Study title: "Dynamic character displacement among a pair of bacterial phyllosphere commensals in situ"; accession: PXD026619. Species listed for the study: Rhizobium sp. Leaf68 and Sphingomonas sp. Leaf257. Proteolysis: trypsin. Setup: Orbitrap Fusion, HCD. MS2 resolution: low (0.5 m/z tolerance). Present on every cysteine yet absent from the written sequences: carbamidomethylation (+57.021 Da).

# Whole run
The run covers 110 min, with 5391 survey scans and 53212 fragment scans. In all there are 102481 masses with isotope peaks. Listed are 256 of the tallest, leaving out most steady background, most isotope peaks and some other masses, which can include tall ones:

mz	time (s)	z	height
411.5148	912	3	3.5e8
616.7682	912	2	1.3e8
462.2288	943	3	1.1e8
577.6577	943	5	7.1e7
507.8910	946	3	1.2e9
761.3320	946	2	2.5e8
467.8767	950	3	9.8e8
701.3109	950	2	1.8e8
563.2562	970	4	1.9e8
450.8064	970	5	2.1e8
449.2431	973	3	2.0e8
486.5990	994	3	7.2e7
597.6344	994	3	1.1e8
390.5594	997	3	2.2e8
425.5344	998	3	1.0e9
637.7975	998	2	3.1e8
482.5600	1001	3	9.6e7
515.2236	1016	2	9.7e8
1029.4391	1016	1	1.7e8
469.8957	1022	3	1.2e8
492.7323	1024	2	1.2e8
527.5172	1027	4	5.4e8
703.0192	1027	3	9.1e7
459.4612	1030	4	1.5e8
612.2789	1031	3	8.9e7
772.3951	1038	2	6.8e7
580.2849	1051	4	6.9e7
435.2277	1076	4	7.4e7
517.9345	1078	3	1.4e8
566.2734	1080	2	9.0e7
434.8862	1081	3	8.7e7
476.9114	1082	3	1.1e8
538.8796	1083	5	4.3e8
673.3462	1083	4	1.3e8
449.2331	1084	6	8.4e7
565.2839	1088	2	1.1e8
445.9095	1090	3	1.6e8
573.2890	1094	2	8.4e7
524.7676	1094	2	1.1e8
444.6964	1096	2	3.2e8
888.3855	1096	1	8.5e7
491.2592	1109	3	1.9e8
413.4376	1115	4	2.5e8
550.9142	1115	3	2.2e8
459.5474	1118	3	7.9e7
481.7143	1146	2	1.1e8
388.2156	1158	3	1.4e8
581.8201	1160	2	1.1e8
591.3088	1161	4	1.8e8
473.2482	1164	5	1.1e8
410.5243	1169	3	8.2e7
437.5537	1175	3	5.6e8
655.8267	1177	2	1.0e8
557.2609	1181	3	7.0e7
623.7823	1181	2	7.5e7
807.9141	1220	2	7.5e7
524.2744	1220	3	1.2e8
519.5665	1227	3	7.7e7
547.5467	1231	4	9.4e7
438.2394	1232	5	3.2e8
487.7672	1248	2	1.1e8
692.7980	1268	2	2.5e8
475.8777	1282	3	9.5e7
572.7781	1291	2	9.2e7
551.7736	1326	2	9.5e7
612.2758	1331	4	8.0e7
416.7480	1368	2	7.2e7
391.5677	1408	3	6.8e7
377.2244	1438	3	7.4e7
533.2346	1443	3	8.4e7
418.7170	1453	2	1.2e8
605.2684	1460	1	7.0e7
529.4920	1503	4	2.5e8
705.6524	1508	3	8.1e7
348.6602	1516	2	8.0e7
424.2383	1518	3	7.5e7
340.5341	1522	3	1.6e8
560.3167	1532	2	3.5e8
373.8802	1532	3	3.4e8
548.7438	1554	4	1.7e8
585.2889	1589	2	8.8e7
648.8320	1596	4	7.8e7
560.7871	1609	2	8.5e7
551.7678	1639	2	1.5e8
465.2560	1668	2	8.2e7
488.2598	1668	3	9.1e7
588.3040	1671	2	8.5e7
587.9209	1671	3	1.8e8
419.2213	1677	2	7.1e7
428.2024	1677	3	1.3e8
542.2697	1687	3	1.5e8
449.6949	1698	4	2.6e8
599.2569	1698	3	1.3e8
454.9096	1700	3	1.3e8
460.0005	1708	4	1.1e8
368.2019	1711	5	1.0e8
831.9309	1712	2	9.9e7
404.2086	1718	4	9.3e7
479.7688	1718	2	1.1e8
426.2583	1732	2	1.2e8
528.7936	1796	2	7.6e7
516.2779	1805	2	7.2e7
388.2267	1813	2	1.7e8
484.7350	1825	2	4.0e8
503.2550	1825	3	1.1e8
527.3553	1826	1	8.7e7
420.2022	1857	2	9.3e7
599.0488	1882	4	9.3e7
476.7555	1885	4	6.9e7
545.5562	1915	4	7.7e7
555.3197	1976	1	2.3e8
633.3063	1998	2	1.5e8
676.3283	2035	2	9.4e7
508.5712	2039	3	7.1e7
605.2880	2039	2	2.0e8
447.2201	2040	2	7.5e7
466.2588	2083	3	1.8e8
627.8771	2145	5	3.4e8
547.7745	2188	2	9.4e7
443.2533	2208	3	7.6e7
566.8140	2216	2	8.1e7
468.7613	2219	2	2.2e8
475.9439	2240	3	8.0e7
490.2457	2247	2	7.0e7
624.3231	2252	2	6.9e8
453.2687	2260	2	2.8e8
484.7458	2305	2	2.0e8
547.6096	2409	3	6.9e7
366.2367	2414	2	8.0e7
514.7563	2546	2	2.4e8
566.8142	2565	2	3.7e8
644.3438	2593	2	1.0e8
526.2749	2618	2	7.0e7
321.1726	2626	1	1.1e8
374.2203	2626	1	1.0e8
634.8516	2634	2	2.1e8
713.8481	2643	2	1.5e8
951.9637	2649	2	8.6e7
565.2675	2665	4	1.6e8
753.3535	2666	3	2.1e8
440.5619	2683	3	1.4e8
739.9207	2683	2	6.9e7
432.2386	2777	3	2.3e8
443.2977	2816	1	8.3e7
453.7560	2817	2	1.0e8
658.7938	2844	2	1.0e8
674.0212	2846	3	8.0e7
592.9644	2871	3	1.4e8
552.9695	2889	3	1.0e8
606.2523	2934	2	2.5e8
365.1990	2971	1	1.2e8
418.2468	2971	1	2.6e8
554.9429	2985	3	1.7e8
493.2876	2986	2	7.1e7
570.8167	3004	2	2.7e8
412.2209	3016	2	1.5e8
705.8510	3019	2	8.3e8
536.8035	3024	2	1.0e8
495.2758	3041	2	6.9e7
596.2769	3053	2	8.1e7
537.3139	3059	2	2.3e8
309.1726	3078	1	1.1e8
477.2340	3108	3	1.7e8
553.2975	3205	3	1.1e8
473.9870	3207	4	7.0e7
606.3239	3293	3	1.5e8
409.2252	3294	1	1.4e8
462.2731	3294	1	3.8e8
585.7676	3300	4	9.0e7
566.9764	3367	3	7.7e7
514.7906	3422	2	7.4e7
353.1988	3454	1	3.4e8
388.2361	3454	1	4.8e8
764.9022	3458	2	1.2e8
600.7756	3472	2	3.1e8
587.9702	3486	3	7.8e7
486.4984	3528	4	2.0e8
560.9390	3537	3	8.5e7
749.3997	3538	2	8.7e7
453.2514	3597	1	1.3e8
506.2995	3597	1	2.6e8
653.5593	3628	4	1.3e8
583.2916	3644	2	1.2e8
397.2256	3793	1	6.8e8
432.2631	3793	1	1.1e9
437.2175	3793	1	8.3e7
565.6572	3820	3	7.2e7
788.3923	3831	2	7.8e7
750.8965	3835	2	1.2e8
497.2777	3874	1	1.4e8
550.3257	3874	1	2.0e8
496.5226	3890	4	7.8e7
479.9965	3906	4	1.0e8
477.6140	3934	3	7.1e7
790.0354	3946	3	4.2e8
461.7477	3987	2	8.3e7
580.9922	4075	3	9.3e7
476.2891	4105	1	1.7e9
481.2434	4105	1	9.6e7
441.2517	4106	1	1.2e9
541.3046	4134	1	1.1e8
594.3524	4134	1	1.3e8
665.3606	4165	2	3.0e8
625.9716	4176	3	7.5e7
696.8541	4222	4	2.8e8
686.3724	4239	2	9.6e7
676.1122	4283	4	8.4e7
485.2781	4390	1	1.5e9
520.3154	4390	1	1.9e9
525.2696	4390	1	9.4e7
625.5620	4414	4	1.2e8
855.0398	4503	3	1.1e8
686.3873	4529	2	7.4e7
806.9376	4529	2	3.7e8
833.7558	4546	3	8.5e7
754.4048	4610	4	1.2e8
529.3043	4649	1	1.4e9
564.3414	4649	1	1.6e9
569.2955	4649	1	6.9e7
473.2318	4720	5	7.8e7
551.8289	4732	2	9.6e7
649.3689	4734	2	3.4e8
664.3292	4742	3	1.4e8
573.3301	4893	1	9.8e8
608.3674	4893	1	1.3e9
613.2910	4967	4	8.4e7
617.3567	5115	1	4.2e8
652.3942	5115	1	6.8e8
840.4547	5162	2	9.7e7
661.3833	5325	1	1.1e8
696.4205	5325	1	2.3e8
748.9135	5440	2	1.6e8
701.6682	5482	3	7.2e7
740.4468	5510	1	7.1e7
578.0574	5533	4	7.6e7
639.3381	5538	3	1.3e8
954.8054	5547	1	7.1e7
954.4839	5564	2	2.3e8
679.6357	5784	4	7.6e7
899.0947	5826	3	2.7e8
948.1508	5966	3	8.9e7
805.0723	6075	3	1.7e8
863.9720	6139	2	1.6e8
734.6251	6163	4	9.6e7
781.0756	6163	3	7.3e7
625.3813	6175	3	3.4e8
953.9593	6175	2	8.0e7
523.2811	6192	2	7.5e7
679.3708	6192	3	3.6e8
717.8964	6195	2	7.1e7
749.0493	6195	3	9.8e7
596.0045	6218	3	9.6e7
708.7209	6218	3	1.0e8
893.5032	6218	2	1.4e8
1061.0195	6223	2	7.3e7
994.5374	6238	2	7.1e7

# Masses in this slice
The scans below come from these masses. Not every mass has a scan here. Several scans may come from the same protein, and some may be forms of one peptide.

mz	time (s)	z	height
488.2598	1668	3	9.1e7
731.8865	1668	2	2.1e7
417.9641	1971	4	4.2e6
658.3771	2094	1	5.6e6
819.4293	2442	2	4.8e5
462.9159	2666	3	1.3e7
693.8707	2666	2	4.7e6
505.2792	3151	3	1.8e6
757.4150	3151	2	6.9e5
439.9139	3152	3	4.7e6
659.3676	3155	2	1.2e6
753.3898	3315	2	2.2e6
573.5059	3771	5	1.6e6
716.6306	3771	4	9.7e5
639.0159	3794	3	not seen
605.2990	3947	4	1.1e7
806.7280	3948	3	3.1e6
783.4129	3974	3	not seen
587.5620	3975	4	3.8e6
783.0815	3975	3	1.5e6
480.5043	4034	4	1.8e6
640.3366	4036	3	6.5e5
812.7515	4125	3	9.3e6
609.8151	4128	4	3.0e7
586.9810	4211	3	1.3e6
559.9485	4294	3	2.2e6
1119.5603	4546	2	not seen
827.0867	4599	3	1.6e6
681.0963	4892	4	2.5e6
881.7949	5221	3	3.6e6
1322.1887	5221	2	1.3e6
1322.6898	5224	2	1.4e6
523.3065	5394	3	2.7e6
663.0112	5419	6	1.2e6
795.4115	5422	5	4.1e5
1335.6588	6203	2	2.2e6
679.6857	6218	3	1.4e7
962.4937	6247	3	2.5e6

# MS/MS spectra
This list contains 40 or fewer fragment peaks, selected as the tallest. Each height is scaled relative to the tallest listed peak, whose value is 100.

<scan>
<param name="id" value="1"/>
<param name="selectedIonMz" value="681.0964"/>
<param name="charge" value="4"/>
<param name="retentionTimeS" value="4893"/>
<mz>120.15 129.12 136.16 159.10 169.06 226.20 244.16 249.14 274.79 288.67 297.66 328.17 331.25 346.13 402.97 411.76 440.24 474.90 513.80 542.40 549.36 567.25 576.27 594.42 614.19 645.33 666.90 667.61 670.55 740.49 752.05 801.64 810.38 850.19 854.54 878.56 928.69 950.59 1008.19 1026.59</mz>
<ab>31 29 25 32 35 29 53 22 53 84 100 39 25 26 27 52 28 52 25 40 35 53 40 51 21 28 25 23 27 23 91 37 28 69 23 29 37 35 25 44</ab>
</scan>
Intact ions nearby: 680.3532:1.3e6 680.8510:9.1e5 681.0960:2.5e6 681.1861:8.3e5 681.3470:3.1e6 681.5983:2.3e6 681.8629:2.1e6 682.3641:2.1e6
Putative peptide: HAHFTLDGSGPVYLEAPKLEEWPK (99%)
Marked peaks:
* 120.15 = immonium F
* 129.12 = y1-H2O+
* 136.16 = immonium Y
* 159.10 = immonium W
* 226.20 = y2-H2O+
* 244.16 = y2+
* 297.66 = b5++
* 328.17 = b3-H2O+
* 346.13 = b3+
* 411.76 = b7++
* 440.24 = b8++
* 513.80 = y8++
* 542.40 = b15+++ or y4-NH3+
* 549.36 = y9++
* 567.25 = y14+++
* 594.42 = b5+
* 614.19 = y10++
* 670.55 = y11++ or y5-H2O+
* 752.05 = y12++
* 801.64 = y13++ or y6+
* 850.19 = y14++
* 878.56 = y15++
* 950.59 = y17++
* 1008.19 = y18++
* 1026.59 = y8+

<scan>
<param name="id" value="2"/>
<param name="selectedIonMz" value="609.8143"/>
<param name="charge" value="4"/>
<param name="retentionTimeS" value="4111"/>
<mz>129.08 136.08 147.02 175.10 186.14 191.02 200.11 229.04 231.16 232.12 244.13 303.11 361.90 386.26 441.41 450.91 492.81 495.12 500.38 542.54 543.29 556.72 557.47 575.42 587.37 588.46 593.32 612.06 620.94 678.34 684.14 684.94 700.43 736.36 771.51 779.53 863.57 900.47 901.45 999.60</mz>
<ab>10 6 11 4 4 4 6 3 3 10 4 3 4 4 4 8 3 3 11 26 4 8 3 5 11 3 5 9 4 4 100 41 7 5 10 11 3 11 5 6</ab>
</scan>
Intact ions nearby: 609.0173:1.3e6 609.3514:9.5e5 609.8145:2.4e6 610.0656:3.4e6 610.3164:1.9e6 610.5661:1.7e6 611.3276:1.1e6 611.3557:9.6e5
Putative peptide: AKTEYTGQSDDQLVEALGNLKR (99%)
Marked peaks:
* 136.08 = immonium Y
* 175.10 = y1+
* 200.11 = b2+
* 303.11 = y2+
* 386.26 = y7++
* 450.91 = y8++
* 500.38 = y9++
* 556.72 = y10++ or y15-H2O+++
* 587.37 = y5+
* 588.46 = y5+ iso1
* 593.32 = b5+
* 612.06 = y11-H2O++
* 620.94 = y11++
* 678.34 = y12++
* 700.43 = y6+
* 736.36 = y13++
* 771.51 = y7+
* 779.53 = y14++
* 900.47 = y8+
* 901.45 = y8+ iso1
* 999.60 = y9+

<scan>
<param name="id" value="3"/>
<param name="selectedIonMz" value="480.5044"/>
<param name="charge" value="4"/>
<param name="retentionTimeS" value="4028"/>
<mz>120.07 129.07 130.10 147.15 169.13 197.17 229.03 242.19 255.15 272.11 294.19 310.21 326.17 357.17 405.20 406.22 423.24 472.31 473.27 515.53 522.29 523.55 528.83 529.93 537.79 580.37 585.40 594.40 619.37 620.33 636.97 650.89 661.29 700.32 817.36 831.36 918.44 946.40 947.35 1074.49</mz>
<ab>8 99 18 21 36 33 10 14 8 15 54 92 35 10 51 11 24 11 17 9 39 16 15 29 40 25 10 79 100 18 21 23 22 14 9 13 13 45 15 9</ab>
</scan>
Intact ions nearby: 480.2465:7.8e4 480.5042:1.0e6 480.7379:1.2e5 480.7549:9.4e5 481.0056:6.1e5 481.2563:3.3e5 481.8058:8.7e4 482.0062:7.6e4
Putative peptide: IKDMLDRGEELPVEFK (99%)
Marked peaks:
* 120.07 = immonium F
* 129.07 = y1-H2O+
* 147.15 = y1+
* 242.19 = b2+
* 294.19 = y2+
* 310.21 = y5++
* 357.17 = b3+
* 405.20 = y3-H2O+
* 423.24 = y3+
* 522.29 = y4+
* 529.93 = b9++
* 585.40 = b10-H2O++
* 594.40 = b10++
* 619.37 = y5+
* 620.33 = y5+ iso1
* 650.89 = b11++ or y11-H2O++

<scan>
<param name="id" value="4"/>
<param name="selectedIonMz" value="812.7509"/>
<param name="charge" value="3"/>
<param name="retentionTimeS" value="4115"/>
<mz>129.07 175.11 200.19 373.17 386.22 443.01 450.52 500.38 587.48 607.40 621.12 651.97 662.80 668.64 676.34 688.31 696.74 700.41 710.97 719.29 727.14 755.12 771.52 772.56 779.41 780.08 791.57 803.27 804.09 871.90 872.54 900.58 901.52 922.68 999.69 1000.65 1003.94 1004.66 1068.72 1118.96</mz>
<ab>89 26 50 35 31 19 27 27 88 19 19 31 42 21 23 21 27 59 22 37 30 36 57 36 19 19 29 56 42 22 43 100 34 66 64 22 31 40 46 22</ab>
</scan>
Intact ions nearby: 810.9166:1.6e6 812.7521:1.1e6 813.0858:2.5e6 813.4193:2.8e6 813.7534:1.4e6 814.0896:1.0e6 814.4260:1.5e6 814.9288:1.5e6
Same neutral mass as scan 2, in a different charge state and at about the same time. Recurring here: scan 2's y5+, y6+, y7+, y8+, y9+, y9++, y11++ and y14++.
Putative peptide: AKTEYTGQSDDQLVEALGNLKR (99%)
Marked peaks:
* 175.11 = y1+
* 200.19 = b2+
* 500.38 = y9++
* 587.48 = y5+
* 621.12 = y11++
* 662.80 = b12++
* 676.34 = b6-H2O+
* 700.41 = y6+
* 719.29 = b13++
* 755.12 = b21+++
* 771.52 = y7+
* 772.56 = y7+ iso1
* 779.41 = y14++
* 871.90 = y16++
* 900.58 = y8+
* 901.52 = y8+ iso1
* 922.68 = y17++
* 999.69 = y9+
* 1000.65 = y9+ iso1
* 1003.94 = y18++
* 1068.72 = y19++
* 1118.96 = y20++

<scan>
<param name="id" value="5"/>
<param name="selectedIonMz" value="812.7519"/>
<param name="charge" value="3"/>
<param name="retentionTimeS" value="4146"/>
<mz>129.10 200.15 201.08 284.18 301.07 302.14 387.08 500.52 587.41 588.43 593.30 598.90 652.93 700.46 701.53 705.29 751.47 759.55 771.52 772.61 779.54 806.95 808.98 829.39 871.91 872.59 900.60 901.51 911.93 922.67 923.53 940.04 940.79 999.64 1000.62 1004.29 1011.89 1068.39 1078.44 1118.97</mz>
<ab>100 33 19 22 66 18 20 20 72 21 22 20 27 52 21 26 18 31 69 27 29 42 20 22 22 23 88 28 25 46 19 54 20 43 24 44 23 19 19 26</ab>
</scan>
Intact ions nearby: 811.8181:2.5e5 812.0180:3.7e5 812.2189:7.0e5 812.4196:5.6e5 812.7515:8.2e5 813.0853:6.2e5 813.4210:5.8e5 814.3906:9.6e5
The same precursor as scan 4. The peaks in common include scan 4's y9+, y9++, y14++, y16++, y17++, y18++, y19++ and y20++.
Putative peptide: AKTEYTGQSDDQLVEALGNLKR (99%)
Marked peaks:
* 200.15 = b2+
* 284.18 = b3-NH3+
* 301.07 = b3+
* 500.52 = y9++
* 587.41 = y5+
* 588.43 = y5+ iso1
* 593.30 = b5+
* 598.90 = b11++
* 700.46 = y6+
* 701.53 = y6+ iso1
* 751.47 = b7+
* 771.52 = y7+
* 772.61 = y7+ iso1
* 779.54 = y14++
* 806.95 = parent-H2O+++
* 871.91 = y16++
* 900.60 = y8+
* 901.51 = y8+ iso1
* 922.67 = y17++
* 999.64 = y9+
* 1000.62 = y9+ iso1
* 1004.29 = y18++
* 1068.39 = y19++
* 1118.97 = y20++

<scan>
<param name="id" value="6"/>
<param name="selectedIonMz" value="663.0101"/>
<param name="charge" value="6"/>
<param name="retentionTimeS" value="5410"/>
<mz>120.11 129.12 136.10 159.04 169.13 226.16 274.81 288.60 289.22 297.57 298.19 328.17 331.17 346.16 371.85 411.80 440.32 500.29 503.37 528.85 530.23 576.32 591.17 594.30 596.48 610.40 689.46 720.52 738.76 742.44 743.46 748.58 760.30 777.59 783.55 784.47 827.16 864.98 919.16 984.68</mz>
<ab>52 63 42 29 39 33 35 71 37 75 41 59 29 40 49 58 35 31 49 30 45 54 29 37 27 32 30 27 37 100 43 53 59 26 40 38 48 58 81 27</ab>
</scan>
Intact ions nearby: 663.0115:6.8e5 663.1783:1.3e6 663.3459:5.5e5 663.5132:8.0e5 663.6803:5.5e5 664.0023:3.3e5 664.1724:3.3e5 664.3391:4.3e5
Relative to scan 1, this peptide measures about 1251.66 Da heavier. Shared peaks include scan 1's b3+, b5+, b5++, b7++ and b8++. Moved by the same mass, divided by the ion's charge: scan 1's y14+++ to 984.68 (y25+++ here).
Putative peptide: HAHFTLDGSGPVYLEAPKLEEWPKVDWKPDLQAAK (90%)
Marked peaks:
* 120.11 = immonium F
* 129.12 = y1-H2O+
* 136.10 = immonium Y
* 159.04 = immonium W
* 289.22 = y3+
* 297.57 = b5++
* 346.16 = b3+
* 411.80 = b7++
* 440.32 = b8++
* 530.23 = y5+
* 594.30 = b5+
* 610.40 = b12++
* 742.44 = y7+
* 743.46 = y7+ iso1
* 748.58 = b14++ or y13++
* 760.30 = y19+++
* 827.16 = y21+++ or b22+++
* 919.16 = y23+++
* 984.68 = y25+++

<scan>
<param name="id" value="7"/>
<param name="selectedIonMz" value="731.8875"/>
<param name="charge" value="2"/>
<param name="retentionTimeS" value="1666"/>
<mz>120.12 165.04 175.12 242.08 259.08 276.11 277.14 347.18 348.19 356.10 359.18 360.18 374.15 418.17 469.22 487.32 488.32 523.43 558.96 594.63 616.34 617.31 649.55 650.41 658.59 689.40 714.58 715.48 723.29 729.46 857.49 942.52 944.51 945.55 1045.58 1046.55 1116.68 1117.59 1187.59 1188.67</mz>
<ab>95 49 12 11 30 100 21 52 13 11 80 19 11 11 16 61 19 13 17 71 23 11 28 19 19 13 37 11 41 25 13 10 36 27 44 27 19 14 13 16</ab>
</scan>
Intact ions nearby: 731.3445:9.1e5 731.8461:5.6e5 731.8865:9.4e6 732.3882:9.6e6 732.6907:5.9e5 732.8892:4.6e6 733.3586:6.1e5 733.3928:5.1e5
Putative peptide: FQAATSQLEKPSR (99%)
Marked peaks:
* 175.12 = y1+
* 259.08 = b2-NH3+
* 276.11 = b2+
* 347.18 = b3+
* 359.18 = y3+
* 360.18 = y3+ iso1
* 418.17 = b4+
* 469.22 = y4-H2O+
* 487.32 = y4+
* 488.32 = y4+ iso1
* 523.43 = y9++
* 558.96 = y10++
* 594.63 = y11++
* 616.34 = y5+
* 617.31 = y5+ iso1
* 649.55 = y12-H2O++
* 658.59 = y12++
* 723.29 = parent-H2O++
* 729.46 = y6+
* 857.49 = y7+
* 944.51 = y8+
* 945.55 = y8+ iso1
* 1045.58 = y9+
* 1046.55 = y9+ iso1
* 1116.68 = y10+
* 1117.59 = y10+ iso1
* 1187.59 = y11+

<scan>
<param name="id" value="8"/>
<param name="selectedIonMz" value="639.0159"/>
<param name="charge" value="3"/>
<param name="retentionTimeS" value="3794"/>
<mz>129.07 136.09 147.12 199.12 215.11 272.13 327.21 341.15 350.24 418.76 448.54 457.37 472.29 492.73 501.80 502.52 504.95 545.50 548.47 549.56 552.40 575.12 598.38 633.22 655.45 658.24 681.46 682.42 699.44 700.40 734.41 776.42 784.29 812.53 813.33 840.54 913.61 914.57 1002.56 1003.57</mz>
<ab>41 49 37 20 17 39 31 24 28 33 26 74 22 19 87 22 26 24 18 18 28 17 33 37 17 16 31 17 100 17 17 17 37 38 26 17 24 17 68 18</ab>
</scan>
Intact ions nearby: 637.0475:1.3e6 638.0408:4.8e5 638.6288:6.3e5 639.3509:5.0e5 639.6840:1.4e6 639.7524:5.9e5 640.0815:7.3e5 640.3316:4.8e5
Putative peptide: RVDLNTLTPEEVKSWK (99%)
Marked peaks:
* 129.07 = a1+ or y1-H2O+
* 147.12 = y1+
* 350.24 = b6++
* 448.54 = b8-H2O++
* 457.37 = b8++
* 501.80 = y8++
* 548.47 = y4+
* 552.40 = y9++
* 598.38 = b5+
* 633.22 = parent-H2O+++
* 681.46 = b6-H2O+
* 699.44 = b6+
* 700.40 = b6+ iso1
* 776.42 = y6+
* 812.53 = b7+
* 913.61 = b8+
* 914.57 = b8+ iso1
* 1002.56 = y8+
* 1003.57 = y8+ iso1

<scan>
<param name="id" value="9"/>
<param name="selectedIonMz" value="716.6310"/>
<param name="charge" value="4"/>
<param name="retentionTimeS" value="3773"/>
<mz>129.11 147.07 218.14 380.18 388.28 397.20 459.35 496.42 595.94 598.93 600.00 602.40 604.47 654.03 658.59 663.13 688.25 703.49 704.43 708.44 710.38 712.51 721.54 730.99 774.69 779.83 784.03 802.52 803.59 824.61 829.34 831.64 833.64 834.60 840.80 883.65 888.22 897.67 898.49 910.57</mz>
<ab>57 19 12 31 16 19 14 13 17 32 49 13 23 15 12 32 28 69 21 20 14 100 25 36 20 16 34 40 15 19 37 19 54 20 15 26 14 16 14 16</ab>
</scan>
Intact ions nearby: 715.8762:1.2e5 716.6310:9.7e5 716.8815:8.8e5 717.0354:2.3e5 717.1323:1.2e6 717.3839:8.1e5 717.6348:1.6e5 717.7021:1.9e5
Putative peptide: NTKDNTPSVLHVEMVPGNKVTVDVAAK (99%)
Marked peaks:
* 129.11 = y1-H2O+
* 147.07 = y1+
* 218.14 = y2+
* 388.28 = y4+
* 459.35 = b4+
* 598.93 = y17+++
* 600.00 = y12++
* 602.40 = y6+
* 604.47 = b11++
* 654.03 = b12++
* 688.25 = b19+++
* 703.49 = y7+
* 704.43 = y7+ iso1
* 712.51 = parent-H2O++++
* 730.99 = y21+++
* 779.83 = y15++
* 784.03 = b14++
* 802.52 = y8+
* 803.59 = y8+ iso1
* 824.61 = b15-H2O++
* 829.34 = y16++
* 833.64 = b15++
* 883.65 = y25+++
* 897.67 = y17++
* 910.57 = b17++

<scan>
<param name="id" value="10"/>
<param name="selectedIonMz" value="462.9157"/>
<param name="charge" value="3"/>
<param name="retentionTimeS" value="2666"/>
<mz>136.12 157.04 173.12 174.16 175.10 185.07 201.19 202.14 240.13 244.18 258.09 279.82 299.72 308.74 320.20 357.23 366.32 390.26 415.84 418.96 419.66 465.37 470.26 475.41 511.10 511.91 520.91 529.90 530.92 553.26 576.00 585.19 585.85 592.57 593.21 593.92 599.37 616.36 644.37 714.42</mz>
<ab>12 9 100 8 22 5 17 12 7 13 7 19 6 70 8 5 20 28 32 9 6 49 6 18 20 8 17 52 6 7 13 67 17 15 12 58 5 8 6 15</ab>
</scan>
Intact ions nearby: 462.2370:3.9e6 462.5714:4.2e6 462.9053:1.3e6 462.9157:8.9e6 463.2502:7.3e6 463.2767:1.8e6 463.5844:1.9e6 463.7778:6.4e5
Putative peptide: SLQEVVDEGVRR (99%)
Marked peaks:
* 157.04 = y1-H2O+
* 173.12 = a2+
* 175.10 = y1+
* 201.19 = b2+
* 244.18 = y4++
* 308.74 = y5++
* 357.23 = y6-H2O++
* 366.32 = y6++
* 415.84 = y7++
* 465.37 = y8++
* 520.91 = y9-H2O++
* 529.90 = y9++
* 593.92 = y10++
* 599.37 = y5-NH3+
* 616.36 = y5+

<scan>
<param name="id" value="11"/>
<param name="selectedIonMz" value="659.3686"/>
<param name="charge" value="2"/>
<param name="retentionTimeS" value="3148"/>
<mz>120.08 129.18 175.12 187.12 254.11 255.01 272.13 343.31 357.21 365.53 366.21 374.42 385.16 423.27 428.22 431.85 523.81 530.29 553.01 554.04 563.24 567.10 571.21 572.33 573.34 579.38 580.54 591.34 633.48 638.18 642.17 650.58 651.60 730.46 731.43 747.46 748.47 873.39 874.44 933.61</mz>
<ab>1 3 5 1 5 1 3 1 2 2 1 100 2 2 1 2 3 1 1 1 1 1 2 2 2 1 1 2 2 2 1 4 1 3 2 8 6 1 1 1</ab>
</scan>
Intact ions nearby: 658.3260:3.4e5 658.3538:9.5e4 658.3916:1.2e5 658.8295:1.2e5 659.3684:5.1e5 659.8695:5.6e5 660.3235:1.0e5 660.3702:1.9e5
Putative peptide: ASILADPAFTRR (99%)
Marked peaks:
* 175.12 = y1+
* 254.11 = b3-H2O+
* 272.13 = b3+
* 374.42 = y6++
* 385.16 = b4+
* 523.81 = y9++
* 730.46 = y6-NH3+
* 747.46 = y6+

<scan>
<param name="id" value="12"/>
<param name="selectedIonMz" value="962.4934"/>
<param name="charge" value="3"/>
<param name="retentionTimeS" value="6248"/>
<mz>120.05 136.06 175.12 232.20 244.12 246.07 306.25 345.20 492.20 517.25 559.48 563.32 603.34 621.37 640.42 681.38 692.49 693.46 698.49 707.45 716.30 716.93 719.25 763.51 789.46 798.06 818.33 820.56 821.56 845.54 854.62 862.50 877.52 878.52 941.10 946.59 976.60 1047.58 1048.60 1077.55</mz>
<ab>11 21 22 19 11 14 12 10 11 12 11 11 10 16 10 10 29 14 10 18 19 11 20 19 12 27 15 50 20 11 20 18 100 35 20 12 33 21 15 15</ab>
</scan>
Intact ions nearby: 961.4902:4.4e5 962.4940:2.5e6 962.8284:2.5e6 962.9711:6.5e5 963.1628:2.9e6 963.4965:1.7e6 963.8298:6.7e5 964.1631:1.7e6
Putative peptide: GPAATDAIREYQSAYLMAVGGAAYLVAR (99%)
Marked peaks:
* 136.06 = immonium Y
* 175.12 = y1+
* 246.07 = y2+
* 345.20 = y3+
* 603.34 = y5-H2O+
* 621.37 = y5+
* 692.49 = y6+
* 693.46 = y6+ iso1
* 707.45 = b14-H2O++
* 716.30 = b14++
* 763.51 = y7+
* 798.06 = b15++ or y16-H2O++
* 820.56 = y8+
* 821.56 = y8+ iso1
* 845.54 = b16-H2O++
* 854.62 = b16++
* 877.52 = y9+
* 878.52 = y9+ iso1
* 946.59 = b18-H2O++
* 976.60 = y10+
* 1047.58 = y11+
* 1048.60 = y11+ iso1

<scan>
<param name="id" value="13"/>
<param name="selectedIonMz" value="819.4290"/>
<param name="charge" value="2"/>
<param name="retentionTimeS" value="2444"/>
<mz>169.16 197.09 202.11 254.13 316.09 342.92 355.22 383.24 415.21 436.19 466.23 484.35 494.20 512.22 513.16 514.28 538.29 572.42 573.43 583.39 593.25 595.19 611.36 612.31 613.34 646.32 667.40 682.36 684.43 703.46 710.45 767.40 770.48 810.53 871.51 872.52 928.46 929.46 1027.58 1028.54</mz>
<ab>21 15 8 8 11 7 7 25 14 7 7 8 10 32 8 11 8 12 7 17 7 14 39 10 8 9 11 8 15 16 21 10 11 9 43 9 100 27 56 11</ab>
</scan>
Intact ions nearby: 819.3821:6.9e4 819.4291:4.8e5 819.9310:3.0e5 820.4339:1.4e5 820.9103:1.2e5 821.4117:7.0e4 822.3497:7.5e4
Putative peptide: PVGEEVVGPAGPTTATR (99%)
Marked peaks:
* 169.16 = a2+
* 197.09 = b2+
* 254.13 = b3+
* 355.22 = a4+
* 383.24 = b4+
* 436.19 = y9++
* 484.35 = a5+
* 494.20 = b5-H2O+
* 512.22 = b5+
* 513.16 = b5+ iso1
* 514.28 = y11++
* 583.39 = a6+
* 593.25 = b6-H2O+
* 611.36 = b6+
* 612.31 = b6+ iso1
* 646.32 = y6+
* 682.36 = a7+
* 703.46 = y7+
* 710.45 = b7+
* 767.40 = b8+
* 810.53 = parent-H2O++
* 871.51 = y9+
* 872.52 = y9+ iso1
* 928.46 = y10+
* 929.46 = y10+ iso1
* 1027.58 = y11+
* 1028.54 = y11+ iso1

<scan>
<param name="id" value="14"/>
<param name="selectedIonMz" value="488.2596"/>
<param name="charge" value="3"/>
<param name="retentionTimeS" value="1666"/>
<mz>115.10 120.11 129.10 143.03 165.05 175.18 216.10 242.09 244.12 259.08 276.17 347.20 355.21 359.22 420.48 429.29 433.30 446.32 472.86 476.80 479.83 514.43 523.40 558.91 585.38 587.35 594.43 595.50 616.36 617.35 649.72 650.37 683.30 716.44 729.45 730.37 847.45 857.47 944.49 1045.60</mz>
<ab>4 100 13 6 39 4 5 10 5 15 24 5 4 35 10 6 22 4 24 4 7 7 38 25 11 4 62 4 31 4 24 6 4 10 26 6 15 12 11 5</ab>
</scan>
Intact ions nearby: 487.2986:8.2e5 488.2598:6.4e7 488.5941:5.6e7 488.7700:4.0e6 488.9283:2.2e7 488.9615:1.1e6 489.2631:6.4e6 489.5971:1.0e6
Same neutral mass as scan 7, in a different charge state and at about the same time. The peaks in common include that scan's y5+, y6+, y7+, y8+, y9+, y9++, y10++ and y11++.
Putative peptide: FQAATSQLEKPSR (99%)
Marked peaks:
* 120.11 = immonium F
* 175.18 = y1+
* 259.08 = b2-NH3+
* 276.17 = b2+
* 347.20 = b3+
* 359.22 = y3+
* 420.48 = y7-H2O++
* 429.29 = y7++
* 472.86 = y8++
* 479.83 = b9-H2O++
* 514.43 = y9-H2O++
* 523.40 = y9++
* 558.91 = y10++
* 585.38 = y11-H2O++
* 594.43 = y11++
* 616.36 = y5+
* 617.35 = y5+ iso1
* 716.44 = b7-H2O+
* 729.45 = y6+
* 730.37 = y6+ iso1
* 847.45 = b8+
* 857.47 = y7+
* 944.49 = y8+
* 1045.60 = y9+

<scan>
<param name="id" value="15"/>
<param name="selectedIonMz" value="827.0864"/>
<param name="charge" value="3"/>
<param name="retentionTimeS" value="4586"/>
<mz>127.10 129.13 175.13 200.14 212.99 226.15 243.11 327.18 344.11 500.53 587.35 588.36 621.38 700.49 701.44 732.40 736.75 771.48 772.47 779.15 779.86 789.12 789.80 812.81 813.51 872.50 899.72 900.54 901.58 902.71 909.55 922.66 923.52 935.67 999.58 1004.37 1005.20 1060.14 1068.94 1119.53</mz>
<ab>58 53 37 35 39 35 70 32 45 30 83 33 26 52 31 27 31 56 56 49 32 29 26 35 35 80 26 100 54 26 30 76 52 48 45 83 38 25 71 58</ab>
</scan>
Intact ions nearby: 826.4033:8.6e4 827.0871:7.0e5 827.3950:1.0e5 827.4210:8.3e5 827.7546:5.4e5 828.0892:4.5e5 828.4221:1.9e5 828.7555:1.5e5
Putative peptide: (carb)-AKTEYTGQSDDQLVEALGNLKR (40%)
Marked peaks:
* 175.13 = y1+
* 226.15 = b2-NH3+
* 243.11 = b2+
* 327.18 = b3-NH3+
* 344.11 = b3+
* 500.53 = y9++
* 587.35 = y5+
* 588.36 = y5+ iso1
* 700.49 = y6+
* 701.44 = y6+ iso1
* 771.48 = y7+
* 779.86 = y14++
* 789.12 = y21+++
* 900.54 = y8+
* 901.58 = y8+ iso1
* 922.66 = y17++
* 999.58 = y9+
* 1004.37 = y18++
* 1068.94 = y19++
* 1119.53 = y20++

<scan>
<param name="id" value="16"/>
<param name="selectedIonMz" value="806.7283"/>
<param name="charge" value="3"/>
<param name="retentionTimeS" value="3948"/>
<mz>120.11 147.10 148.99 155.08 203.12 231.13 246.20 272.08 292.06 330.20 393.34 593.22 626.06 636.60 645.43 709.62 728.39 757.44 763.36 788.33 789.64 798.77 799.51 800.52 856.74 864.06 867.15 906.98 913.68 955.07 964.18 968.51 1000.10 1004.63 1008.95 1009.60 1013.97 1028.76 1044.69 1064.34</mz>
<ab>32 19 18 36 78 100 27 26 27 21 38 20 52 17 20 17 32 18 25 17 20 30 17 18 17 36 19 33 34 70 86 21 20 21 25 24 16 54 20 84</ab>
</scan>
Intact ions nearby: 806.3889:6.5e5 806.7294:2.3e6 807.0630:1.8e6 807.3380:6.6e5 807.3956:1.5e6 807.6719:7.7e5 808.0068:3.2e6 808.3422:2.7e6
Putative peptide: MCAEGHRPICQDTGIVTVFVK (99%)
Marked peaks:
* 120.11 = immonium F
* 147.10 = y1+
* 246.20 = y2+
* 292.06 = b2+
* 393.34 = y3+
* 593.22 = y5+
* 728.39 = b12++
* 763.36 = y20+++
* 864.06 = b15++
* 867.15 = y15++
* 913.68 = b16++
* 955.07 = b17-H2O++ or y17-H2O++
* 964.18 = y17++ or b17++
* 1004.63 = b18-H2O++
* 1013.97 = b18++
* 1028.76 = y18++
* 1064.34 = y19++

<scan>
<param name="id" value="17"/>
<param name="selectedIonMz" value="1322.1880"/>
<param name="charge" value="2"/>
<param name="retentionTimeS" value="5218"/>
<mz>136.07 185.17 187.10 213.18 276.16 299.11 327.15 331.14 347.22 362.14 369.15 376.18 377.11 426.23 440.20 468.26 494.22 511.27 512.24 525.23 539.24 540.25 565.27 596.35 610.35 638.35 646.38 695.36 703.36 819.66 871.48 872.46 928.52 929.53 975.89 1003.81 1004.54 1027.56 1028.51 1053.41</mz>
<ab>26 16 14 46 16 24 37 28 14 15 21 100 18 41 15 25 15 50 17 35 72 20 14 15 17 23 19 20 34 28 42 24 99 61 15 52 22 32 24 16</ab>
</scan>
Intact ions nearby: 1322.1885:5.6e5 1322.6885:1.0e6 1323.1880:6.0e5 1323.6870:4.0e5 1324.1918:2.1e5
Compared with scan 13, the neutral mass is about 1005.52 Da heavier. Shared peaks include that scan's y6+, y7+, y9+, y10+ and y11+.
Putative peptide: VIYYVGPVDPVGEEVVGPAGPTTATR (99%)
Marked peaks:
* 136.07 = immonium Y
* 185.17 = a2+
* 213.18 = b2+
* 276.16 = y2+
* 347.22 = y3+
* 376.18 = b3+
* 377.11 = b3+ iso1
* 511.27 = a4+
* 539.24 = b4+
* 540.25 = b4+ iso1
* 610.35 = a5+
* 638.35 = b5+
* 646.38 = y6+
* 695.36 = b6+
* 703.36 = y7+
* 819.66 = y17++
* 871.48 = y9+
* 872.46 = y9+ iso1
* 928.52 = y10+
* 929.53 = y10+ iso1
* 1003.81 = y21++
* 1027.56 = y11+
* 1028.51 = y11+ iso1

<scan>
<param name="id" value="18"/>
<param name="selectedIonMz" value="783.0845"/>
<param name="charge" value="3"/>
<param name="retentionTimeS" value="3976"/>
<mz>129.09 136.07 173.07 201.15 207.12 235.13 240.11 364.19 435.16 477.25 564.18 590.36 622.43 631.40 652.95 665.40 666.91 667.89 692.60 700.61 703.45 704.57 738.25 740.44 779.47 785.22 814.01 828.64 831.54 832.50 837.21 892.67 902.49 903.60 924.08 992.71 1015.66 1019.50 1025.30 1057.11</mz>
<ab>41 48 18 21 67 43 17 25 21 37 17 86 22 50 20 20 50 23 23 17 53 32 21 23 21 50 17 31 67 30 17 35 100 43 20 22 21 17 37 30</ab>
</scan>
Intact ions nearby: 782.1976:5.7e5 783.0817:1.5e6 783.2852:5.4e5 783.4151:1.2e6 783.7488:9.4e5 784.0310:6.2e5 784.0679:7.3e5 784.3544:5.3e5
Putative peptide: AYEAEKSPAAKDAIAQILTNSR (90%)
Marked peaks:
* 136.07 = immonium Y
* 207.12 = a2+
* 235.13 = b2+
* 364.19 = b3+
* 435.16 = b4+
* 477.25 = y4+
* 564.18 = b5+
* 590.36 = y5+
* 622.43 = b12-H2O++
* 631.40 = b12++
* 665.40 = y12++
* 666.91 = b13++
* 703.45 = y6+
* 779.47 = b7+
* 785.22 = y15++
* 814.01 = b16-H2O++
* 828.64 = y16++
* 831.54 = y7+
* 832.50 = y7+ iso1
* 892.67 = y17++
* 902.49 = y8+
* 903.60 = y8+ iso1
* 992.71 = y19++
* 1015.66 = y9+
* 1057.11 = y20++

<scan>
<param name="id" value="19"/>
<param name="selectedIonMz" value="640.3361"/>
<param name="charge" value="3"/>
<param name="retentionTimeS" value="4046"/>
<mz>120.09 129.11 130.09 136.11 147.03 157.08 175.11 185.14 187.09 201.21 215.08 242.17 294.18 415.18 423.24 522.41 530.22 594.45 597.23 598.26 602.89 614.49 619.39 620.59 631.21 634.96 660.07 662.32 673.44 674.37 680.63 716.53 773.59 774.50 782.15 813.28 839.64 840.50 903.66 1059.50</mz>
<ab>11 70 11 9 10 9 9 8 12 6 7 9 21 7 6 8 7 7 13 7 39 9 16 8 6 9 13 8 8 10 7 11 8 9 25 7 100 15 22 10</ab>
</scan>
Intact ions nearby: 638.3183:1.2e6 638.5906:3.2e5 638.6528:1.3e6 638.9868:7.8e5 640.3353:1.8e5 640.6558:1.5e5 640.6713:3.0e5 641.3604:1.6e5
The same neutral mass as scan 3, in a different charge state and at about the same time. The peaks in common include that scan's b2+, b9++, b10++, y1+, y2+, y3+, y4+ and y5+.
Putative peptide: IKDMLDRGEELPVEFK (99%)
Marked peaks:
* 120.09 = immonium F
* 129.11 = y1-H2O+
* 147.03 = y1+
* 242.17 = b2+
* 294.18 = y2+
* 423.24 = y3+
* 522.41 = y4+
* 530.22 = b9++
* 594.45 = b10++
* 619.39 = y5+
* 660.07 = y11++
* 716.53 = y12++
* 782.15 = y13++
* 813.28 = b14++
* 839.64 = y14++
* 903.66 = y15++

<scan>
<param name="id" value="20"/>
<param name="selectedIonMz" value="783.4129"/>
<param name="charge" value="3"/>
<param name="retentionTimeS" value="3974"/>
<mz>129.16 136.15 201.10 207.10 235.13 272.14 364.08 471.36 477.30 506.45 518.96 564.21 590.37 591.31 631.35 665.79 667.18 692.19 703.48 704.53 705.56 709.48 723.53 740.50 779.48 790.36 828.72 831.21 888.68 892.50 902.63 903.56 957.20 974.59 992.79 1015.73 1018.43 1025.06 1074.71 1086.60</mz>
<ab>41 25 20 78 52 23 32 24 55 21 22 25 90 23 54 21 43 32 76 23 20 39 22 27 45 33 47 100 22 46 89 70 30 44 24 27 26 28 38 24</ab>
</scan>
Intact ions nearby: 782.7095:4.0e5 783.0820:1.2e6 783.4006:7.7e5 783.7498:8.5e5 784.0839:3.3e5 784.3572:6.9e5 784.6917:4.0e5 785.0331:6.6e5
Putative peptide: AYEAEKSPAAKDAIAQILTNSR isolated at M+1 (99%)
Marked peaks:
* 136.15 = immonium Y
* 207.10 = a2+
* 235.13 = b2+
* 364.08 = b3+
* 477.30 = y4+
* 506.45 = b15+++
* 564.21 = b5+
* 590.37 = y5+
* 591.31 = y5+ iso1
* 631.35 = b12++
* 665.79 = y12++
* 667.18 = b13++
* 692.19 = b6+ or y13-H2O++
* 703.48 = y6+
* 704.53 = y6+ iso1
* 723.53 = b14++
* 779.48 = b7+
* 828.72 = y16++
* 892.50 = y17++
* 902.63 = y8+
* 957.20 = y18++
* 992.79 = y19++
* 1015.73 = y9+
* 1018.43 = b10+
* 1086.60 = y10+

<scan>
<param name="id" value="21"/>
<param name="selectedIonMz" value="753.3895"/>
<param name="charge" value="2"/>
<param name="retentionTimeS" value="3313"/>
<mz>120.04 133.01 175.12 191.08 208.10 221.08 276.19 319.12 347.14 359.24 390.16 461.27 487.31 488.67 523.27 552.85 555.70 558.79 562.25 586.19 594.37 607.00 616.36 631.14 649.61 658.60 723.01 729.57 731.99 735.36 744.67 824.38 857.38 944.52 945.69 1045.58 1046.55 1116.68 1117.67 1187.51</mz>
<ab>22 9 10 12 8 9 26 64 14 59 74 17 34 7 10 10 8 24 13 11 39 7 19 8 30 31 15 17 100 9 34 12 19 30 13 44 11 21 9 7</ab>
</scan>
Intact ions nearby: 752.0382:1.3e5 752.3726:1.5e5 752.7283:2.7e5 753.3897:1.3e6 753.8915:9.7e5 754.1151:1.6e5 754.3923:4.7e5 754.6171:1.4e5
Against scan 7, this peptide measures about 43.00 Da heavier. Recurring here: scan 7's y8+, y9+, y9++, y10+, y10++, y11+, y11++ and y12++. Moved by the same mass: scan 7's b2+ to 319.12, b3+ to 390.16, b4+ to 461.27.
Putative peptide: (carb)-FQAATSQLEKPSR (90%)
Marked peaks:
* 120.04 = immonium F
* 175.12 = y1+
* 191.08 = b1+
* 319.12 = b2+
* 359.24 = y3+
* 390.16 = b3+
* 461.27 = b4+
* 487.31 = y4+
* 523.27 = y9++
* 558.79 = y10++
* 562.25 = b5+
* 594.37 = y11++
* 616.36 = y5+
* 658.60 = y12++
* 729.57 = y6+
* 744.67 = parent-H2O++
* 857.38 = y7+
* 944.52 = y8+
* 945.69 = y8+ iso1
* 1045.58 = y9+
* 1046.55 = y9+ iso1
* 1116.68 = y10+
* 1117.67 = y10+ iso1
* 1187.51 = y11+

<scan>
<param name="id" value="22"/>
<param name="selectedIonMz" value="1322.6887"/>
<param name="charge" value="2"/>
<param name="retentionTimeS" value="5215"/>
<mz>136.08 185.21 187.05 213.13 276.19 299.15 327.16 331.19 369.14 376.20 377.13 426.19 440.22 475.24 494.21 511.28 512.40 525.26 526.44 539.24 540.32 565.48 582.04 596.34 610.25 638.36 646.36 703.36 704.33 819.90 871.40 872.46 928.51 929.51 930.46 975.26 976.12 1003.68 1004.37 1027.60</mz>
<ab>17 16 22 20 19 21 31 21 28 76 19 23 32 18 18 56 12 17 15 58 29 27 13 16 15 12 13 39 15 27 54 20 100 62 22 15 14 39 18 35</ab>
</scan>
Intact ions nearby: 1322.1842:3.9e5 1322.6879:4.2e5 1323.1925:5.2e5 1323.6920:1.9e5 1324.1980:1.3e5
Putative peptide: VIYYVGPVDPVGEEVVGPAGPTTATR isolated at M+1 (90%)
Marked peaks:
* 136.08 = immonium Y
* 185.21 = a2+
* 213.13 = b2+
* 276.19 = y2+
* 376.20 = b3+
* 377.13 = b3+ iso1
* 511.28 = a4+
* 539.24 = b4+
* 610.25 = a5+
* 638.36 = b5+
* 646.36 = y6+
* 703.36 = y7+
* 704.33 = y7+ iso1
* 819.90 = y17++
* 871.40 = y9+
* 872.46 = y9+ iso1
* 928.51 = y10+
* 929.51 = y10+ iso1
* 975.26 = y20++
* 1003.68 = y21++
* 1027.60 = y11+

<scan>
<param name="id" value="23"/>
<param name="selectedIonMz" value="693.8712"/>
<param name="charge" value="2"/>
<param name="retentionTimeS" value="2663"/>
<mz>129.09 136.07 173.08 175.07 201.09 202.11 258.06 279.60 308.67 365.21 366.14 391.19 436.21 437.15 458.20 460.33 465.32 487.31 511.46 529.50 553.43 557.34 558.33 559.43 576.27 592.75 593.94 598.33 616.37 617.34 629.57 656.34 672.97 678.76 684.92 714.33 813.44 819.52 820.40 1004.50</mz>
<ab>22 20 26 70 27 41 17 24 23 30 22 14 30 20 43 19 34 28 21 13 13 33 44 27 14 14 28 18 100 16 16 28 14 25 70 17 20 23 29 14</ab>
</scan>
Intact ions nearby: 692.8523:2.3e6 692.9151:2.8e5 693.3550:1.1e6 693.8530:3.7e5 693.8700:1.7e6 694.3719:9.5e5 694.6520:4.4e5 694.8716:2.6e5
Same neutral mass as scan 10, in a different charge state and at about the same time. Shared peaks include that scan's b2+, y1+, y5+, y8++ and y10++.
Putative peptide: SLQEVVDEGVRR (99%)
Marked peaks:
* 173.08 = a2+
* 175.07 = y1+
* 201.09 = b2+
* 458.20 = b4+
* 465.32 = y8++
* 487.31 = y4+
* 557.34 = b5+
* 593.94 = y10++
* 598.33 = y5-H2O+
* 616.37 = y5+
* 617.34 = y5+ iso1
* 656.34 = b6+
* 684.92 = parent-H2O++
* 714.33 = y6-NH3+
* 813.44 = y7-NH3+

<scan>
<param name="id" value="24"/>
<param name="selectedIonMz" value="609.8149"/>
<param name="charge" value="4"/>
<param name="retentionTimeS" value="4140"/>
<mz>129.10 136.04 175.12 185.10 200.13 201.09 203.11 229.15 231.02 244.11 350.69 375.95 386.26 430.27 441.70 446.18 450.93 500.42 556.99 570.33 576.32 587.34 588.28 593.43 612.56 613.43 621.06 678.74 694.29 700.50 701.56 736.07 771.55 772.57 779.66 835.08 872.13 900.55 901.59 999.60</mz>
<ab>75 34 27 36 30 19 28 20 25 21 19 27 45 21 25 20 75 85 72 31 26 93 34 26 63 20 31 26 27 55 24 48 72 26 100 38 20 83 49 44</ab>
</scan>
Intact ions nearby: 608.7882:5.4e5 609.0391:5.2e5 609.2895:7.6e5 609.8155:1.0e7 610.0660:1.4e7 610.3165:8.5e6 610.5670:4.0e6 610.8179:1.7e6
The same neutral mass as scan 4, at another charge and at about the same time. The peaks in common include that scan's y6+, y7+, y8+, y9+, y9++, y11++, y14++ and y16++.
Putative peptide: AKTEYTGQSDDQLVEALGNLKR (99%)
Marked peaks:
* 136.04 = immonium Y
* 175.12 = y1+
* 200.13 = b2+
* 350.69 = y6++
* 386.26 = y7++
* 430.27 = b4+
* 450.93 = y8++
* 500.42 = y9++
* 587.34 = y5+
* 588.28 = y5+ iso1
* 593.43 = b5+
* 621.06 = y11++
* 678.74 = y12++
* 694.29 = b6+
* 700.50 = y6+
* 701.56 = y6+ iso1
* 736.07 = y13++
* 771.55 = y7+
* 772.57 = y7+ iso1
* 779.66 = y14++
* 872.13 = y16++
* 900.55 = y8+
* 901.59 = y8+ iso1
* 999.60 = y9+

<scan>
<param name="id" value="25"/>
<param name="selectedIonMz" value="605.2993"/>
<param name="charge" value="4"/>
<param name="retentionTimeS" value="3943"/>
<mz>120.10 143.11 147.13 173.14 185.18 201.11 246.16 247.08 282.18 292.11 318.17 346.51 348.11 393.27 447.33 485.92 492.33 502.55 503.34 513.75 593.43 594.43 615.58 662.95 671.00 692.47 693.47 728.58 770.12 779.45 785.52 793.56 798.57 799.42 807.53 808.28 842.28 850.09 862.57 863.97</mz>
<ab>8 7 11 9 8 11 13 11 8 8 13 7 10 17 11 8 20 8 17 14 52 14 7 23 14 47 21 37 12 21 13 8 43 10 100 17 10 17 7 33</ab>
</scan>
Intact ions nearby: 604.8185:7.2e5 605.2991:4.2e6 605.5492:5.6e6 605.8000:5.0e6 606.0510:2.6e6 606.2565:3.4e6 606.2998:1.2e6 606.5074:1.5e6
The same neutral mass as scan 16, at another charge and at about the same time. Shared peaks include that scan's b2+, b12++, b15++, y1+, y2+, y3+ and y5+.
Putative peptide: MCAEGHRPICQDTGIVTVFVK (99%)
Marked peaks:
* 120.10 = immonium F
* 147.13 = y1+
* 246.16 = y2+
* 292.11 = b2+
* 393.27 = y3+
* 485.92 = b12+++
* 492.33 = y4+
* 593.43 = y5+
* 594.43 = y5+ iso1
* 671.00 = b11++
* 692.47 = y6+
* 693.47 = y6+ iso1
* 728.58 = b12++
* 798.57 = b14-H2O++
* 807.53 = b14++
* 842.28 = b7+
* 862.57 = y8+
* 863.97 = b15++

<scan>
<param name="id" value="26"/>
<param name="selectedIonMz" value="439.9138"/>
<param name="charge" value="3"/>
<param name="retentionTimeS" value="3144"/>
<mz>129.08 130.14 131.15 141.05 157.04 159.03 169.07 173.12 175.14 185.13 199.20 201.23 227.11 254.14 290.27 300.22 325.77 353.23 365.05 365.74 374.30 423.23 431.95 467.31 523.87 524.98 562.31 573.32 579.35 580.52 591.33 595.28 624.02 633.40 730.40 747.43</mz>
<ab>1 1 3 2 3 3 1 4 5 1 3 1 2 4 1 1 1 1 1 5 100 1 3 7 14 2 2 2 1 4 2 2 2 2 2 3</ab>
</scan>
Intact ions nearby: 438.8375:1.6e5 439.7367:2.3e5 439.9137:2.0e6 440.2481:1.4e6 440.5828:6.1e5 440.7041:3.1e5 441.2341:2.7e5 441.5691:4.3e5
The same neutral mass as scan 11, in a different charge state and at about the same time. The peaks in common include scan 11's y1+, y6+, y6++ and y9++.
Putative peptide: ASILADPAFTRR (99%)
Marked peaks:
* 131.15 = a2+
* 159.03 = b2+
* 175.14 = y1+
* 254.14 = b3-H2O+
* 374.30 = y6++
* 431.95 = y7++
* 467.31 = y8++
* 523.87 = y9++
* 580.52 = y10++
* 730.40 = y6-NH3+
* 747.43 = y6+

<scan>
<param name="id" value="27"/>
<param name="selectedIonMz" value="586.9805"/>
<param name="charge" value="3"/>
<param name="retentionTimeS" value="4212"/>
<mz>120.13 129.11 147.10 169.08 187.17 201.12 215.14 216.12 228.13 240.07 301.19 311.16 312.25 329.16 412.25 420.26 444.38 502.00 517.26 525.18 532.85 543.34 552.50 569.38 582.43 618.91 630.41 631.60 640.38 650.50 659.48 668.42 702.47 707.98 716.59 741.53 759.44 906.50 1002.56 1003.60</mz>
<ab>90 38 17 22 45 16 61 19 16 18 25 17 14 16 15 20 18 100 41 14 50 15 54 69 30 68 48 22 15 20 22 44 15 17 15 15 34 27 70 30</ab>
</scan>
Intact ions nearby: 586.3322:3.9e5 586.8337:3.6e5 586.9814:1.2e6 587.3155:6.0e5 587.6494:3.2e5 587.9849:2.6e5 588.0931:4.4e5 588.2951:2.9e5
Relative to scan 8, this peptide measures about 156.11 Da lighter. Recurring here: scan 8's y1+, y8+, y8++ and y9++. Shifted by that mass: scan 8's b6+ to 543.34 (b5+ here).
Putative peptide: VDLNTLTPEEVKSWK (99%)
Marked peaks:
* 129.11 = y1-H2O+
* 147.10 = y1+
* 187.17 = a2+
* 215.14 = b2+
* 420.26 = y3+
* 444.38 = y7-H2O++
* 502.00 = y8++
* 525.18 = b5-H2O+
* 543.34 = b5+
* 552.50 = y9++
* 650.50 = y11-H2O++
* 659.48 = y11++
* 716.59 = y12++
* 1002.56 = y8+
* 1003.60 = y8+ iso1

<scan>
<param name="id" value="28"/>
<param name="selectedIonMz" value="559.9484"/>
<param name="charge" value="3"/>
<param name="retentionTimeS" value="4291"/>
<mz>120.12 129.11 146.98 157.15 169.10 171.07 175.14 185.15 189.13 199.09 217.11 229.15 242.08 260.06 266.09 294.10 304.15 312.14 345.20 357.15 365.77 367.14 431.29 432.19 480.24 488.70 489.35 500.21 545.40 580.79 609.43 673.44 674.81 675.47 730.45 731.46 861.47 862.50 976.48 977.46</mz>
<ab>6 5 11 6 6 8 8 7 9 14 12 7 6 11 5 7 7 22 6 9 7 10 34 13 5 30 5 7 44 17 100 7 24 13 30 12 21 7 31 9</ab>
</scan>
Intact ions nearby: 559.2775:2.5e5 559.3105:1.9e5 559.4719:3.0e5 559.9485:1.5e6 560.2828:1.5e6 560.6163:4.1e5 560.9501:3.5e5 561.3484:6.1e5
Putative peptide: ESLMGAIDMGQLKER (99%)
Marked peaks:
* 157.15 = y1-H2O+
* 175.14 = y1+
* 189.13 = a2+
* 199.09 = b2-H2O+
* 217.11 = b2+
* 304.15 = y2+
* 312.14 = b3-H2O+
* 365.77 = y6++
* 431.29 = y7++
* 488.70 = y8++
* 500.21 = b5-H2O+
* 545.40 = y4+
* 580.79 = y10++
* 609.43 = y11++
* 673.44 = y5+
* 674.81 = y12++
* 730.45 = y6+
* 861.47 = y7+
* 862.50 = y7+ iso1
* 976.48 = y8+
* 977.46 = y8+ iso1

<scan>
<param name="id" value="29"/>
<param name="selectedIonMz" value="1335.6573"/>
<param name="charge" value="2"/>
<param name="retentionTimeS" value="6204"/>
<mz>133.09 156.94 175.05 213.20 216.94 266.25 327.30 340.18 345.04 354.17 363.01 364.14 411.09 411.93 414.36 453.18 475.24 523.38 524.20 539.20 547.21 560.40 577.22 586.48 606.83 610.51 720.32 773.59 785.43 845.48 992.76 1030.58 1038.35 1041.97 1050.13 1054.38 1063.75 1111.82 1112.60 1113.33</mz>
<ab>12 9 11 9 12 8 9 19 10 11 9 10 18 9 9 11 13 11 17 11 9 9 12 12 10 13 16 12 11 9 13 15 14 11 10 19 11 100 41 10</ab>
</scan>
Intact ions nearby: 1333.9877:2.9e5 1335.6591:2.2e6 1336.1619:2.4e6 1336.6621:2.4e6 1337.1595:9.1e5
Putative peptide: no peptide assigned

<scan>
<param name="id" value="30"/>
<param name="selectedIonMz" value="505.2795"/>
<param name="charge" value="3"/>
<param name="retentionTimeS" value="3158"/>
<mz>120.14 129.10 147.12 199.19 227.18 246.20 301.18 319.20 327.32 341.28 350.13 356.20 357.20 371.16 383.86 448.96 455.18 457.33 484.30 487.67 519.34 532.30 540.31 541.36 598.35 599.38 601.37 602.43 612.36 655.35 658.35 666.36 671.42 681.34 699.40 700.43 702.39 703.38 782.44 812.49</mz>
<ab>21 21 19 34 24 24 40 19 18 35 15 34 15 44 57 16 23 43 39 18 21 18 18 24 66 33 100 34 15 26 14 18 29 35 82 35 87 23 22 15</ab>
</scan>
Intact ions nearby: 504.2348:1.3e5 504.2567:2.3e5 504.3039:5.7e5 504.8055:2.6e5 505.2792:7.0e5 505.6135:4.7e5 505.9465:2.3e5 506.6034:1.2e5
Compared with scan 8, the neutral mass is about 401.21 Da lighter. Recurring here: scan 8's b5+, b6+, b6++, b7+, b8++ and y1+. Shifted by that mass, divided by the ion's charge: that scan's y8+ to 601.37 (y5+ here), y8++ to 301.18 (y5++ here).
Putative peptide: RVDLNTLTPEEVK (99%)
Marked peaks:
* 129.10 = a1+ or y1-H2O+
* 147.12 = y1+
* 246.20 = y2+
* 301.18 = y5++
* 341.28 = b6-H2O++
* 350.13 = b6++
* 371.16 = b3+
* 457.33 = b8++
* 484.30 = b4+
* 598.35 = b5+
* 599.38 = b5+ iso1
* 601.37 = y5+
* 602.43 = y5+ iso1
* 699.40 = b6+
* 700.43 = b6+ iso1
* 702.39 = y6+
* 703.38 = y6+ iso1
* 812.49 = b7+

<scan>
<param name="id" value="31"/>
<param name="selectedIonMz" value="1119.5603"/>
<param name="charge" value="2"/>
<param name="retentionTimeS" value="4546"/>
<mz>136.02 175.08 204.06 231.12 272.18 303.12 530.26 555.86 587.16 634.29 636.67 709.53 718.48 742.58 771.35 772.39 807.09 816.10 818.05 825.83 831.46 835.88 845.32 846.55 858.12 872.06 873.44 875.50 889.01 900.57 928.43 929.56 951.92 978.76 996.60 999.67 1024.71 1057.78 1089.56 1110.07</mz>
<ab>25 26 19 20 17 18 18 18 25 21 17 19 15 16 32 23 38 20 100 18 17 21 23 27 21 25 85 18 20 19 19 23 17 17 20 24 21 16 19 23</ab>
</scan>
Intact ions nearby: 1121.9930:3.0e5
Putative peptide: TEYTGQSDDQLVEALGNLKR isolated at M+1 (90%)
Marked peaks:
* 136.02 = immonium Y
* 175.08 = y1+
* 231.12 = b2+
* 303.12 = y2+
* 530.26 = y4+
* 587.16 = y5+
* 771.35 = y7+
* 872.06 = y16++
* 900.57 = y8+
* 999.67 = y9+
* 1110.07 = parent-H2O++

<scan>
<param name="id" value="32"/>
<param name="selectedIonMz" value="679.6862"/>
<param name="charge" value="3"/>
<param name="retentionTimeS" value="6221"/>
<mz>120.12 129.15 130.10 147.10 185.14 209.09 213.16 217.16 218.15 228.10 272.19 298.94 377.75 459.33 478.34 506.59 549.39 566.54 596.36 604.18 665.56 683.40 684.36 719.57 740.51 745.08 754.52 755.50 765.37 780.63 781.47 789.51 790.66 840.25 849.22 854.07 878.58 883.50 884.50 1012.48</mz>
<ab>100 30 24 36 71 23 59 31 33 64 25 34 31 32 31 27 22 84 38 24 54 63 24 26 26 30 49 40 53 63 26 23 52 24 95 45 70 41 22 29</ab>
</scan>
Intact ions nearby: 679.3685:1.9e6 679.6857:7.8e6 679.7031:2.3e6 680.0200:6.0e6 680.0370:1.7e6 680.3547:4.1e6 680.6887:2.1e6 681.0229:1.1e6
Putative peptide: VLMLAADGFETVELFEPR (45%)
Marked peaks:
* 120.12 = immonium F
* 185.14 = a2+
* 213.16 = b2+
* 272.19 = y2+
* 719.57 = y12++
* 790.66 = y14++ or y6+
* 883.50 = b16++

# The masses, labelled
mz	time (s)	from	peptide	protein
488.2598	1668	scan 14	FQAATSQLEKPSR	rpmC
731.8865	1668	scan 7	FQAATSQLEKPSR	rpmC
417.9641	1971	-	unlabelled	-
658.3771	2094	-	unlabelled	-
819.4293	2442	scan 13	PVGEEVVGPAGPTTATR	Fumarate hydratase class I (A0A7Y7QWC5)
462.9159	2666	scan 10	SLQEVVDEGVRR	Fumarate hydratase class I (A0A7Y7QWC5)
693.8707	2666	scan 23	SLQEVVDEGVRR	Fumarate hydratase class I (A0A7Y7QWC5)
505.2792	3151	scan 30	RVDLNTLTPEEVK	Fumarate hydratase class I (A0A7Y7QWC5)
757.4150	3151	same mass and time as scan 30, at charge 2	RVDLNTLTPEEVK	Fumarate hydratase class I (A0A7Y7QWC5)
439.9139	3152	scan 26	ASILADPAFTRR	Fumarate hydratase class I (A0A7Y7QWC5)
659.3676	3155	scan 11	ASILADPAFTRR	Fumarate hydratase class I (A0A7Y7QWC5)
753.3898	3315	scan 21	(carb)-FQAATSQLEKPSR	rpmC
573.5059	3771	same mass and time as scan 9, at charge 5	NTKDNTPSVLHVEMVPGNKVTVDVAAK	Fumarate hydratase class I (A0A7Y7QWC5)
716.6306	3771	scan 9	NTKDNTPSVLHVEMVPGNKVTVDVAAK	Fumarate hydratase class I (A0A7Y7QWC5)
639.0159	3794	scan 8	RVDLNTLTPEEVKSWK	Fumarate hydratase class I (A0A7Y7QWC5)
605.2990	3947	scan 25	MCAEGHRPICQDTGIVTVFVK	Fumarate hydratase class I (A0A7Y7QWC5)
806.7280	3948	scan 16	MCAEGHRPICQDTGIVTVFVK	Fumarate hydratase class I (A0A7Y7QWC5)
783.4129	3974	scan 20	AYEAEKSPAAKDAIAQILTNSR isolated at M+1	Fumarate hydratase class I (A0A7Y7QWC5)
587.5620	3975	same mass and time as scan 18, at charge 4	AYEAEKSPAAKDAIAQILTNSR	Fumarate hydratase class I (A0A7Y7QWC5)
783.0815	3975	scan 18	AYEAEKSPAAKDAIAQILTNSR	Fumarate hydratase class I (A0A7Y7QWC5)
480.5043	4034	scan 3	IKDMLDRGEELPVEFK	Fumarate hydratase class I (A0A7Y7QWC5)
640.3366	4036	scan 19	IKDMLDRGEELPVEFK	Fumarate hydratase class I (A0A7Y7QWC5)
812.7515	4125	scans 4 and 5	AKTEYTGQSDDQLVEALGNLKR	rpmC
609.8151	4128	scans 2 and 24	AKTEYTGQSDDQLVEALGNLKR	rpmC
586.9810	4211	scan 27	VDLNTLTPEEVKSWK	Fumarate hydratase class I (A0A7Y7QWC5)
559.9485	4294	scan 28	ESLMGAIDMGQLKER	Fumarate hydratase class I (A0A7Y7QWC5)
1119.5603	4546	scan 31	TEYTGQSDDQLVEALGNLKR isolated at M+1	rpmC
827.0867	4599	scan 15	(carb)-AKTEYTGQSDDQLVEALGNLKR (only a guess)	rpmC, if the peptide is right
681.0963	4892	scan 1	HAHFTLDGSGPVYLEAPKLEEWPK	Fumarate hydratase class I (A0A7Y7QWC5)
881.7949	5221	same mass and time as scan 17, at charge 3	VIYYVGPVDPVGEEVVGPAGPTTATR	Fumarate hydratase class I (A0A7Y7QWC5)
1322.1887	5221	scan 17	VIYYVGPVDPVGEEVVGPAGPTTATR	Fumarate hydratase class I (A0A7Y7QWC5)
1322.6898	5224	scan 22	VIYYVGPVDPVGEEVVGPAGPTTATR isolated at M+1	Fumarate hydratase class I (A0A7Y7QWC5)
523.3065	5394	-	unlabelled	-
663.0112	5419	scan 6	HAHFTLDGSGPVYLEAPKLEEWPKVDWKPDLQAAK	a variant or close relative of Fumarate hydratase class I (A0A7Y7QWC5)
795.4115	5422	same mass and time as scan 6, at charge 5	HAHFTLDGSGPVYLEAPKLEEWPKVDWKPDLQAAK	a variant or close relative of Fumarate hydratase class I (A0A7Y7QWC5)
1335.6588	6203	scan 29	unlabelled	-
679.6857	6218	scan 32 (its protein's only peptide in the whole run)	VLMLAADGFETVELFEPR (only a guess)	Type 1 glutamine amidotransferase (A0A7Y7UQ90), if the peptide is right (rests on one peptide)
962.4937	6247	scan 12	GPAATDAIREYQSAYLMAVGGAAYLVAR	Fumarate hydratase class I (A0A7Y7QWC5)

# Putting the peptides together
- Scans 1, 3, 6, 8, 9, 10, 11, 12, 13, 16, 17, 18, 19, 20, 22, 23, 25, 26, 27, 28 and 30: 15 peptides of Fumarate hydratase class I (HKX05_15460, A0A7Y7QWC5, Sphingomonas sanguinis) or of its close relatives.
- Scans 2, 4, 5, 7, 14, 21, 24 and 31: 3 peptides of Large ribosomal subunit protein uL29 (rpmC, A0A147J9P6, Sphingomonas sanguinis). These scans cover residues 2-23 and 30-42 of its 66 residues. Scan 15 may belong here too.